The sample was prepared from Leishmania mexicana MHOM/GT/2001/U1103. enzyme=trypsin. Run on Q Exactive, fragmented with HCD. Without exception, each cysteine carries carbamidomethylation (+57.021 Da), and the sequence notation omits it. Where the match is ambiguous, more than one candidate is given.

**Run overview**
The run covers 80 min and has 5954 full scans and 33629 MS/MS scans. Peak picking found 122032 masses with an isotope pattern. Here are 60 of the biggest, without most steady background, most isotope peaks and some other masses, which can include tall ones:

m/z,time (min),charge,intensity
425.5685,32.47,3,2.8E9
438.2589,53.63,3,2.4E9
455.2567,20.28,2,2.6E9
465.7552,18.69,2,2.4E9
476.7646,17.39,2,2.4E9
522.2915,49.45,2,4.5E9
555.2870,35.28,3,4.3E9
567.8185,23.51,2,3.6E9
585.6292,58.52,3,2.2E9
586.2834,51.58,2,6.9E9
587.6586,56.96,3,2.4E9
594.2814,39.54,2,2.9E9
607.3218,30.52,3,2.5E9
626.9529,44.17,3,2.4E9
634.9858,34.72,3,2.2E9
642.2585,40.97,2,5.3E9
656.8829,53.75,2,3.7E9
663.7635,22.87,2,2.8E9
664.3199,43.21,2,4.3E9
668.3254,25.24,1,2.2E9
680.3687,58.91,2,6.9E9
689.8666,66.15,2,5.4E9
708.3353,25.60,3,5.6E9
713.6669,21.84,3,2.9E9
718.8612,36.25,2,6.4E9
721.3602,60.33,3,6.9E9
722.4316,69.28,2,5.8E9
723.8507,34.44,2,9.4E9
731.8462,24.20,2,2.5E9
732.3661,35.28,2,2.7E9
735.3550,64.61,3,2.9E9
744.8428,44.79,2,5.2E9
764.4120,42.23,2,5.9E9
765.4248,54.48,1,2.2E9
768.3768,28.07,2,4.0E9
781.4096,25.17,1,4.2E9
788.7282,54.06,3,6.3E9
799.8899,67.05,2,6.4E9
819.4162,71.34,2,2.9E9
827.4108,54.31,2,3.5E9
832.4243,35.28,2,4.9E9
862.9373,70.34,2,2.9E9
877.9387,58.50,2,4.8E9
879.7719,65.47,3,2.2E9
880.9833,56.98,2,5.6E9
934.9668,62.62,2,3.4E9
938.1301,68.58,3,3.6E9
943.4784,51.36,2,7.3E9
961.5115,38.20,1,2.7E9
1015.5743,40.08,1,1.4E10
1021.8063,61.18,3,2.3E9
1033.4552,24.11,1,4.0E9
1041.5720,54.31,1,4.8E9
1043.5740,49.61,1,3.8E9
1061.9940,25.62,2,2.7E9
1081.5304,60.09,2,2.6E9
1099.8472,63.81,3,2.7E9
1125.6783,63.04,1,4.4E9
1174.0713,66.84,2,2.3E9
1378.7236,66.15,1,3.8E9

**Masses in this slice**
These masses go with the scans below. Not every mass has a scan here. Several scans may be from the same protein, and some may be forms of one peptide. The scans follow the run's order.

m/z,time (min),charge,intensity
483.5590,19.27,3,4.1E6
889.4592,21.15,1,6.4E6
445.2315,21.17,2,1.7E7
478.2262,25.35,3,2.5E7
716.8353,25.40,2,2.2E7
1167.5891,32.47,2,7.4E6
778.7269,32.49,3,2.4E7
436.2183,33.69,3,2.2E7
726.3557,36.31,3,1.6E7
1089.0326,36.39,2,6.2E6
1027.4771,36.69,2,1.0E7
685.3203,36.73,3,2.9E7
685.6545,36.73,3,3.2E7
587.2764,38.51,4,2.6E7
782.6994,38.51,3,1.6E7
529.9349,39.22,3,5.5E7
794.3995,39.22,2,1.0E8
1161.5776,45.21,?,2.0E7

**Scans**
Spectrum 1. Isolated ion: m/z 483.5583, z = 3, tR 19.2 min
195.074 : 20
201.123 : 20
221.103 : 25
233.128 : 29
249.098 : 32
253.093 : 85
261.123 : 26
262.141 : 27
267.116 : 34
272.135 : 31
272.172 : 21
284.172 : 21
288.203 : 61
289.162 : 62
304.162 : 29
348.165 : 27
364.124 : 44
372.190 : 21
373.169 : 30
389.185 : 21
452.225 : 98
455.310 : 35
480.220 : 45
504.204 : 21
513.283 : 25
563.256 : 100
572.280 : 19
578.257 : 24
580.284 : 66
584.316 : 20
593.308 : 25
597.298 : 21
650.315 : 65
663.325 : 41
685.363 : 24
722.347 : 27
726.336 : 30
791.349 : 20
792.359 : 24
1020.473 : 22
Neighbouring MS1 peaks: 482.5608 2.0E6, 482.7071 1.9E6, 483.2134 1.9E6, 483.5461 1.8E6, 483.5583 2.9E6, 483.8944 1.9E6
Best candidate: VQHDLEM[+15.9949]QYNR 99%
Source protein: Cilia- and flagella-associated protein 53 (LMXM_23_1450, E9AWH7)
Peaks accounted for: 272.135 -> y(2)-NH3; 289.162 -> y(2); 348.165 -> b(3)-NH3; 452.225 -> y(3); 480.220 -> b(4); 563.256 -> y(4)-NH3; 580.284 -> y(4); 593.308 -> b(5); 663.325 -> y(5)-CH4SO; 722.347 -> b(6); 792.359 -> y(6)-CH4SO; 1020.473 -> y(8)-CH4SO

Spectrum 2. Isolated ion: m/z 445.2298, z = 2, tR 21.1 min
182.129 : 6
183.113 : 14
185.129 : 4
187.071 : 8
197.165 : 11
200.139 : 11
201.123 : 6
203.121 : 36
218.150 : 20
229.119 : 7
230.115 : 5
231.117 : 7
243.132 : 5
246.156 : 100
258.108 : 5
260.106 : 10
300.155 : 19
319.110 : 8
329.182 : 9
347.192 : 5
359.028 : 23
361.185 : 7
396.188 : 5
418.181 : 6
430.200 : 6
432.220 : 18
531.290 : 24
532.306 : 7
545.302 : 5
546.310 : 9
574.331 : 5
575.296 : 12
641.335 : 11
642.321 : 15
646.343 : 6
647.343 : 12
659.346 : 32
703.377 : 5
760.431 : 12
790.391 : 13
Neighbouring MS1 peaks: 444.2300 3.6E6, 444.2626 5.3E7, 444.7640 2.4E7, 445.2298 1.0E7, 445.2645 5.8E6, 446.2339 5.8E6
Best candidate: VMQVADAR 99%
Source protein: Cilia- and flagella-associated protein 53 (LMXM_23_1450, E9AWH7)
Peaks accounted for: 187.071 -> internal-AD; 203.121 -> a(2); 231.117 -> b(2); 246.156 -> y(2); 258.108 -> internal-ADA; 260.106 -> internal-MQ; 361.185 -> y(3); 432.220 -> y(4); 531.290 -> y(5); 641.335 -> y(6)-H2O; 642.321 -> y(6)-NH3; 659.346 -> y(6); 790.391 -> y(7)

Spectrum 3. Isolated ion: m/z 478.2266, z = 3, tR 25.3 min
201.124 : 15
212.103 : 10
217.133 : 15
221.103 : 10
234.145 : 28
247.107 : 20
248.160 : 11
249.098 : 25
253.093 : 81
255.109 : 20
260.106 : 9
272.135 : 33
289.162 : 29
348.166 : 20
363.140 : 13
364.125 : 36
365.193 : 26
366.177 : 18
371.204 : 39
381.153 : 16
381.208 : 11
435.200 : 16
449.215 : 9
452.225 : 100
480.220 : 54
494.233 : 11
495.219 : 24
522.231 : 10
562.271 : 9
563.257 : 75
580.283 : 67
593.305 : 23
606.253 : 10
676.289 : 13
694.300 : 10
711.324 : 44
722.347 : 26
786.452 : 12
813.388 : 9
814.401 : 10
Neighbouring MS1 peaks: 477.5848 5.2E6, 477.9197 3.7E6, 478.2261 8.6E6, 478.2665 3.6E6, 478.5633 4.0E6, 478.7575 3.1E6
Compared with scan 1, this peptide measures about 16.00 Da lighter. Shared peaks include that scan's b(4), b(5), b(6), y(2), y(3) and y(4).
Best candidate: VQHDLEMQYNR 99%
Source protein: Cilia- and flagella-associated protein 53 (LMXM_23_1450, E9AWH7)
Peaks accounted for: 253.093 -> internal-HD; 260.106 -> internal-MQ; 272.135 -> y(2)-NH3; 289.162 -> y(2); 348.166 -> b(3)-NH3; 365.193 -> b(3); 366.177 -> internal-HDL; 381.153 -> internal-QHD; 435.200 -> y(3)-NH3; 452.225 -> y(3); 480.220 -> b(4); 494.233 -> internal-QHDL; 495.219 -> internal-HDLE; 562.271 -> y(4)-H2O; 563.257 -> y(4)-NH3; 580.283 -> y(4); 593.305 -> b(5); 694.300 -> y(5)-NH3; 711.324 -> y(5); 722.347 -> b(6)

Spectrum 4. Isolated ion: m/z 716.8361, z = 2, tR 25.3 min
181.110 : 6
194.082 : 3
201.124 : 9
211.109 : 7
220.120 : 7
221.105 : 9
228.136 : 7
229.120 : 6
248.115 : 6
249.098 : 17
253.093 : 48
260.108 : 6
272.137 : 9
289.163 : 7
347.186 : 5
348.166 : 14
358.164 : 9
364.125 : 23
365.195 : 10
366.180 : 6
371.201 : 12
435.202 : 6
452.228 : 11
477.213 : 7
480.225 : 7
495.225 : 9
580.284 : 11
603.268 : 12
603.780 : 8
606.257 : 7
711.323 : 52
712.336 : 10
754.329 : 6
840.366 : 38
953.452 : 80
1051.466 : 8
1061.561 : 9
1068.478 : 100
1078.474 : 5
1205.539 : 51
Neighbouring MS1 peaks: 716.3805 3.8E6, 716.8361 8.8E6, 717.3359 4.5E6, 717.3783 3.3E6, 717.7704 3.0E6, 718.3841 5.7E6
Same neutral mass as scan 3, at another charge and at about the same time. Recurring here: scan 3's b(3), b(4), y(2), y(3), y(4) and y(5).
Best candidate: VQHDLEMQYNR 99%
Source protein: Cilia- and flagella-associated protein 53 (LMXM_23_1450, E9AWH7)
Peaks accounted for: 201.124 -> internal-DL-CO; 211.109 -> b(2)-NH3; 228.136 -> b(2); 229.120 -> internal-DL; 253.093 -> internal-HD; 260.108 -> internal-MQ; 272.137 -> y(2)-NH3; 289.163 -> y(2); 347.186 -> b(3)-H2O; 348.166 -> b(3)-NH3; 358.164 -> internal-DLE; 365.195 -> b(3); 366.180 -> internal-HDL; 435.202 -> y(3)-NH3; 452.228 -> y(3); 480.225 -> b(4); 580.284 -> y(4); 603.268 -> y(9)++; 711.323 -> y(5); 840.366 -> y(6); 953.452 -> y(7); 1051.466 -> y(8)-NH3; 1068.478 -> y(8); 1205.539 -> y(9)

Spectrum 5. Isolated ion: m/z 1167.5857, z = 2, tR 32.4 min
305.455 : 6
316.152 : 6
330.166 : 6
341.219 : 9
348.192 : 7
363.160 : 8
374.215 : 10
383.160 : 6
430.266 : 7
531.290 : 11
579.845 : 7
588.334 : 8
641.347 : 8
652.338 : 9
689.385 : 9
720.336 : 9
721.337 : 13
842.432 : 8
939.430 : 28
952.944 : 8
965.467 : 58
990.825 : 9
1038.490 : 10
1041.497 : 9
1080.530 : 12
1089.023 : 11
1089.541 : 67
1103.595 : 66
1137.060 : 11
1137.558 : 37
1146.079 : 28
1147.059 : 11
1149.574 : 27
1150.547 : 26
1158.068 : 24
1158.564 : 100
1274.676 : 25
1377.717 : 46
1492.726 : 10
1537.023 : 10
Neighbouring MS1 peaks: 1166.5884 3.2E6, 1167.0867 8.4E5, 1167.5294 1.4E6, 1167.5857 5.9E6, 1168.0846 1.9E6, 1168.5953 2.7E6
Best candidate: RRQEAAEDVLYAQQATEAQR via the M+1 peak 90%
Source protein: Cilia- and flagella-associated protein 53 (LMXM_23_1450, E9AWH7)
Peaks accounted for: 348.192 -> internal-LYA; 374.215 -> y(3); 641.347 -> b(5); 939.430 -> b(8)-NH3; 1038.490 -> b(9)-NH3; 1080.530 -> y(19)-NH3++; 1089.023 -> y(19)++; 1158.068 -> precursor-H2O++; 1158.564 -> precursor-NH3++; 1377.717 -> y(12); 1492.726 -> y(13)

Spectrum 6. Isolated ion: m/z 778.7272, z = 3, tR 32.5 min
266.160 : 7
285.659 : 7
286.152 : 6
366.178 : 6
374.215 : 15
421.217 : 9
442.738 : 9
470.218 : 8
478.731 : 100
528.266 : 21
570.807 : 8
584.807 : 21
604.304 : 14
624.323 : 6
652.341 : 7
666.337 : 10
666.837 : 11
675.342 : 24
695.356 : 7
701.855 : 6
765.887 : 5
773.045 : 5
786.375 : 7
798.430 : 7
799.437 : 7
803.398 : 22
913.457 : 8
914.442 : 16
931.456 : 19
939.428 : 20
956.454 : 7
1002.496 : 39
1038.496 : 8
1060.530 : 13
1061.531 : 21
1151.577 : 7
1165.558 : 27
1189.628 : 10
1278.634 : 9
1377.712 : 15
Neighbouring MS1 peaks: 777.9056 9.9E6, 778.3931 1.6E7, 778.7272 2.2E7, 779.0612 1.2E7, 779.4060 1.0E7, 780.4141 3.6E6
Best candidate: RRQEAAEDVLYAQQATEAQR via the M+1 peak 99%
Source protein: Cilia- and flagella-associated protein 53 (LMXM_23_1450, E9AWH7)
Peaks accounted for: 285.659 -> b(4)++; 286.152 -> y(2)-NH3; 374.215 -> y(3); 421.217 -> b(7)++; 470.218 -> b(8)-NH3++; 478.731 -> b(8)++; 528.266 -> b(9)++; 584.807 -> b(10)++; 604.304 -> y(5); 624.323 -> b(5)-NH3; 666.337 -> b(11)++; 666.837 -> b(11)++ 13C; 675.342 -> y(6); 695.356 -> b(6)-NH3; 701.855 -> b(12)++; 765.887 -> b(13)++; 786.375 -> y(7)-NH3; 803.398 -> y(7); 931.456 -> y(8); 939.428 -> b(8)-NH3; 956.454 -> b(8); 1002.496 -> y(9); 1038.496 -> b(9)-NH3; 1151.577 -> b(10)-NH3; 1165.558 -> y(10); 1278.634 -> y(11); 1377.712 -> y(12)

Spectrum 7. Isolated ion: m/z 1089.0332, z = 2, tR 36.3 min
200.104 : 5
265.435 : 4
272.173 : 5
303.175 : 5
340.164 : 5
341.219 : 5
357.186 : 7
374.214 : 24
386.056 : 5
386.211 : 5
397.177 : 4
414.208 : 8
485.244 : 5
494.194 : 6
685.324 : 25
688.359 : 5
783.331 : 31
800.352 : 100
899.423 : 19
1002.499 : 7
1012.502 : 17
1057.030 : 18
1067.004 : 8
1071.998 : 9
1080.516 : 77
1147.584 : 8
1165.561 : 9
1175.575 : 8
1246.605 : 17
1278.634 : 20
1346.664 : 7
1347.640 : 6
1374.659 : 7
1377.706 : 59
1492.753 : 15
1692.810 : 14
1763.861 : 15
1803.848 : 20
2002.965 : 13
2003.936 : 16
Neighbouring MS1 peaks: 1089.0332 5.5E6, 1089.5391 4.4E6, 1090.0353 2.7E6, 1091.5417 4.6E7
Best candidate: RQEAAEDVLYAQQATEAQR 99%
Source protein: Cilia- and flagella-associated protein 53 (LMXM_23_1450, E9AWH7)
Peaks accounted for: 200.104 -> internal-AQ; 303.175 -> y(2); 357.186 -> y(3)-NH3; 374.214 -> y(3); 386.211 -> a(3); 397.177 -> b(3)-NH3; 414.208 -> b(3); 485.244 -> b(4); 685.324 -> b(6); 783.331 -> b(7)-NH3; 800.352 -> b(7); 899.423 -> b(8); 1002.499 -> y(9); 1012.502 -> b(9); 1080.516 -> precursor-NH3++; 1165.561 -> y(10); 1175.575 -> b(10); 1246.605 -> b(11); 1278.634 -> y(11); 1346.664 -> a(12); 1374.659 -> b(12); 1377.706 -> y(12); 1492.753 -> y(13); 1692.810 -> y(15); 1763.861 -> y(16); 1803.848 -> b(16); 2002.965 -> b(18); 2003.936 -> y(18)-NH3

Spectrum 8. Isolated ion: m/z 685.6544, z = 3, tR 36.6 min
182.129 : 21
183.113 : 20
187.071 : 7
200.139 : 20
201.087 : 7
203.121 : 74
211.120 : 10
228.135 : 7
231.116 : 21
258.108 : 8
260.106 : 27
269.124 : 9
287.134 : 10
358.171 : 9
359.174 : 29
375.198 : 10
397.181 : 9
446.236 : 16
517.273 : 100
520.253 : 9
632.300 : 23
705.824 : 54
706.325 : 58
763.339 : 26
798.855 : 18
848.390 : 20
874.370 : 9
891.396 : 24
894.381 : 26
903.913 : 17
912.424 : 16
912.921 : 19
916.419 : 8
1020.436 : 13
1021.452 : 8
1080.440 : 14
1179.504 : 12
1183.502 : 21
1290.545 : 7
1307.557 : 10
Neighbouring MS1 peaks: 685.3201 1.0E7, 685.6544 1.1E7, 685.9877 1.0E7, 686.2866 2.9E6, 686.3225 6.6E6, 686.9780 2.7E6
Best candidate: VMQVADARYEQMDAAAER via the M+1 peak 99%
Source protein: Cilia- and flagella-associated protein 53 (LMXM_23_1450, E9AWH7)
Peaks accounted for: 187.071 -> internal-AD; 200.139 -> internal-QV-CO; 201.087 -> internal-AE; 203.121 -> a(2); 228.135 -> internal-QV; 231.116 -> b(2); 258.108 -> internal-EQ; 260.106 -> internal-MQ; 287.134 -> y(2)-NH3; 358.171 -> y(3)-NH3; 359.174 -> b(3); 375.198 -> y(3); 446.236 -> y(4); 517.273 -> y(5); 520.253 -> internal-ARYE; 632.300 -> y(6); 705.824 -> y(12)++; 706.325 -> y(12)++ 13C; 763.339 -> y(7); 798.855 -> y(14)++; 848.390 -> y(15)++; 874.370 -> y(8)-NH3; 891.396 -> y(8); 903.913 -> y(16)-NH3++; 912.424 -> y(16)++; 912.921 -> y(16)++ 13C; 1020.436 -> y(9); 1183.502 -> y(10)

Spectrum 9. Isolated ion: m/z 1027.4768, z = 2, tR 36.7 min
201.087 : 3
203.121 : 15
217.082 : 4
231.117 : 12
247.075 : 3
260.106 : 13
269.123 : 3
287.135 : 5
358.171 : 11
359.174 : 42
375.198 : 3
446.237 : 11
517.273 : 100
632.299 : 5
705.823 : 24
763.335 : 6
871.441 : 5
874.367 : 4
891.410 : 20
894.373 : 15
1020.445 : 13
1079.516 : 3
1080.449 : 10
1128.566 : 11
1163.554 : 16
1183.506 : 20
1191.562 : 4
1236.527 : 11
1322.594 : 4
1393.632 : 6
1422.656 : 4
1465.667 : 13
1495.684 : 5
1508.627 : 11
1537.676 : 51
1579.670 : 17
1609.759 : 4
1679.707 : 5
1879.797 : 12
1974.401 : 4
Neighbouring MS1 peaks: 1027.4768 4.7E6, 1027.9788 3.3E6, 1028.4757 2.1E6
Best candidate: VMQVADARYEQMDAAAER 99%
Source protein: Cilia- and flagella-associated protein 53 (LMXM_23_1450, E9AWH7)
Peaks accounted for: 201.087 -> internal-AE; 203.121 -> a(2); 231.117 -> b(2); 247.075 -> internal-MD; 260.106 -> internal-MQ; 287.135 -> y(2)-NH3; 358.171 -> y(3)-NH3; 359.174 -> b(3); 375.198 -> y(3); 446.237 -> y(4); 517.273 -> y(5); 632.299 -> y(6); 705.823 -> y(12)++; 763.335 -> y(7); 871.441 -> b(8); 874.367 -> y(8)-NH3; 891.410 -> y(8); 1020.445 -> y(9); 1163.554 -> b(10); 1183.506 -> y(10); 1322.594 -> y(11)-NH3; 1393.632 -> y(12)-NH3; 1422.656 -> b(12); 1508.627 -> y(13)-NH3; 1537.676 -> b(13); 1579.670 -> y(14)-NH3

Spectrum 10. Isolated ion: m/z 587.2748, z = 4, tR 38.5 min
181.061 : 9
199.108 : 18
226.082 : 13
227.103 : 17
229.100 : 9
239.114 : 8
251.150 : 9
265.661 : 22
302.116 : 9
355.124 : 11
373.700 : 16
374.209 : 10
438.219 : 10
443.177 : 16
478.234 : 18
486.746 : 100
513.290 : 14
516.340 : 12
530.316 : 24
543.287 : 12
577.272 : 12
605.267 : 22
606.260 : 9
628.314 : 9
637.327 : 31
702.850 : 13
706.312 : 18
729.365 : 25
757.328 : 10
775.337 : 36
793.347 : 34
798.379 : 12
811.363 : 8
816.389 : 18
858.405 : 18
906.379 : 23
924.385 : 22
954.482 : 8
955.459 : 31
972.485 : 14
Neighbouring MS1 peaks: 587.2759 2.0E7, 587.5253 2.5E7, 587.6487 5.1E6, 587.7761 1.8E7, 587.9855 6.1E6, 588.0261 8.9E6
Best candidate: ENELHTSMMTSLPETDAQRR 90%
Source protein: Cilia- and flagella-associated protein 53 (LMXM_23_1450, E9AWH7)
Peaks accounted for: 199.108 -> internal-PE-CO; 226.082 -> b(2)-H2O; 227.103 -> internal-PE; 239.114 -> internal-HT; 251.150 -> internal-LH; 265.661 -> y(4)++; 355.124 -> b(3)-H2O; 373.700 -> y(6)++; 438.219 -> y(7)++; 443.177 -> internal-PETD; 478.234 -> y(8)-NH3++; 486.746 -> y(8)++; 513.290 -> y(4)-NH3; 530.316 -> y(4); 543.287 -> y(9)++; 605.267 -> b(5)-H2O; 628.314 -> y(5)-NH3; 637.327 -> y(11)++; 702.850 -> y(12)++; 706.312 -> b(6)-H2O; 729.365 -> y(6)-NH3; 793.347 -> b(7)-H2O; 811.363 -> b(7); 858.405 -> y(7)-NH3; 924.385 -> b(8)-H2O; 954.482 -> y(8)-H2O; 955.459 -> y(8)-NH3; 972.485 -> y(8)

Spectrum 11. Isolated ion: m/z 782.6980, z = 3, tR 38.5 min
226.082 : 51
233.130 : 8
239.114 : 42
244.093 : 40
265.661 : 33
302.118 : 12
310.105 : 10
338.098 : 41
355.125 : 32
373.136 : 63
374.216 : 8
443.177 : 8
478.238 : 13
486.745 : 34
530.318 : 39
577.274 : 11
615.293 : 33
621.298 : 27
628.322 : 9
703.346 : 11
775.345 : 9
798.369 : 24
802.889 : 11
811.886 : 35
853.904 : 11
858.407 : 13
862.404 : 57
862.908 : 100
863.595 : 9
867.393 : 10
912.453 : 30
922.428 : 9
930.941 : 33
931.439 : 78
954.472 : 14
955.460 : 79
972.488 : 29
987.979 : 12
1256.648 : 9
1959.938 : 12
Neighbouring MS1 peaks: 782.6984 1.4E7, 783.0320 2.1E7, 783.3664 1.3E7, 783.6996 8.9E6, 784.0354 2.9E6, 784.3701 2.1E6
The same neutral mass as scan 10, at another charge and at about the same time. The peaks in common include that scan's y(4), y(4)++, y(8) and y(8)++.
Best candidate: ENELHTSMMTSLPETDAQRR 90%
Source protein: Cilia- and flagella-associated protein 53 (LMXM_23_1450, E9AWH7)
Peaks accounted for: 226.082 -> b(2)-H2O; 239.114 -> internal-HT; 244.093 -> b(2); 265.661 -> y(4)++; 355.125 -> b(3)-H2O; 373.136 -> b(3); 443.177 -> internal-PETD; 478.238 -> y(8)-NH3++; 486.745 -> y(8)++; 530.318 -> y(4); 628.322 -> y(5)-NH3; 802.889 -> y(14)-H2O++; 811.886 -> y(14)++; 853.904 -> y(15)-NH3++; 858.407 -> y(7)-NH3; 862.404 -> y(15)++; 862.908 -> y(15)++ 13C; 922.428 -> y(16)-NH3++; 930.941 -> y(16)++; 954.472 -> y(8)-H2O; 955.460 -> y(8)-NH3; 972.488 -> y(8)

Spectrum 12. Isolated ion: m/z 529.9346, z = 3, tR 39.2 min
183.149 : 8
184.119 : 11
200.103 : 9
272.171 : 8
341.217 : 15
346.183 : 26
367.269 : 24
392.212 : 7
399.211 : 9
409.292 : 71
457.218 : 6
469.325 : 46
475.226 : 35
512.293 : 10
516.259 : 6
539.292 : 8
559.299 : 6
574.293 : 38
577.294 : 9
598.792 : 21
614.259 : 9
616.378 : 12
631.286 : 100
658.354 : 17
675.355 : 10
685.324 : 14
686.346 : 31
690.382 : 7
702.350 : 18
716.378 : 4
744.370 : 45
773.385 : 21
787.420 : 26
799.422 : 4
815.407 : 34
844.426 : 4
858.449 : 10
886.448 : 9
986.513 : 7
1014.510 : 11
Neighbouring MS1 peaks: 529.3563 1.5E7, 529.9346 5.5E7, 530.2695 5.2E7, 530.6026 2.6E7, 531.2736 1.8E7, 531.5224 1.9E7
Best candidate: RMVEDLAAQVEGNR 99%
Source protein: Cilia- and flagella-associated protein 53 (LMXM_23_1450, E9AWH7)
Peaks accounted for: 200.103 -> internal-AQ; 346.183 -> y(3); 457.218 -> y(4)-H2O; 475.226 -> y(4); 516.259 -> b(4); 574.293 -> y(5); 614.259 -> b(5)-NH3; 631.286 -> b(5); 685.324 -> y(6)-NH3; 702.350 -> y(6); 716.378 -> a(6); 744.370 -> b(6); 773.385 -> y(7); 815.407 -> b(7); 844.426 -> y(8); 858.449 -> a(8); 886.448 -> b(8); 986.513 -> a(9); 1014.510 -> b(9)

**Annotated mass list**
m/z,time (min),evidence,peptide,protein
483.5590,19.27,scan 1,VQHDLEM[+15.9949]QYNR,Cilia- and flagella-associated protein 53 (E9AWH7)
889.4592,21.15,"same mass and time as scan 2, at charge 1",VMQVADAR,Cilia- and flagella-associated protein 53 (E9AWH7)
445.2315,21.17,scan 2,VMQVADAR,Cilia- and flagella-associated protein 53 (E9AWH7)
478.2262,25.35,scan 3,VQHDLEMQYNR,Cilia- and flagella-associated protein 53 (E9AWH7)
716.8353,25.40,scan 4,VQHDLEMQYNR,Cilia- and flagella-associated protein 53 (E9AWH7)
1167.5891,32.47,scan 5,RRQEAAEDVLYAQQATEAQR via the M+1 peak,Cilia- and flagella-associated protein 53 (E9AWH7)
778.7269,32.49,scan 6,RRQEAAEDVLYAQQATEAQR via the M+1 peak,Cilia- and flagella-associated protein 53 (E9AWH7)
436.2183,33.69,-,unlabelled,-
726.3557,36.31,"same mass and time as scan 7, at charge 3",RQEAAEDVLYAQQATEAQR,Cilia- and flagella-associated protein 53 (E9AWH7)
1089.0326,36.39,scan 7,RQEAAEDVLYAQQATEAQR,Cilia- and flagella-associated protein 53 (E9AWH7)
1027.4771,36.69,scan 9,VMQVADARYEQMDAAAER,Cilia- and flagella-associated protein 53 (E9AWH7)
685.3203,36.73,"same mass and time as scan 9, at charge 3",VMQVADARYEQMDAAAER,Cilia- and flagella-associated protein 53 (E9AWH7)
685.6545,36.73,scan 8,VMQVADARYEQMDAAAER via the M+1 peak,Cilia- and flagella-associated protein 53 (E9AWH7)
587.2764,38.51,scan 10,ENELHTSMMTSLPETDAQRR,Cilia- and flagella-associated protein 53 (E9AWH7)
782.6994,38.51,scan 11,ENELHTSMMTSLPETDAQRR,Cilia- and flagella-associated protein 53 (E9AWH7)
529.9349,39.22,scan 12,RMVEDLAAQVEGNR,Cilia- and flagella-associated protein 53 (E9AWH7)
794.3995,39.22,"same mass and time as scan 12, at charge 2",RMVEDLAAQVEGNR,Cilia- and flagella-associated protein 53 (E9AWH7)
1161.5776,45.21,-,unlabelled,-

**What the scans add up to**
- Scans 1, 2, 3, 4, 5, 6, 7, 8, 9, 10, 11 and 12: 7 peptides of Cilia- and flagella-associated protein 53 (LMXM_23_1450, E9AWH7). These scans cover residues 82-101, 147-184, 190-200 and 203-216 of its 490 residues.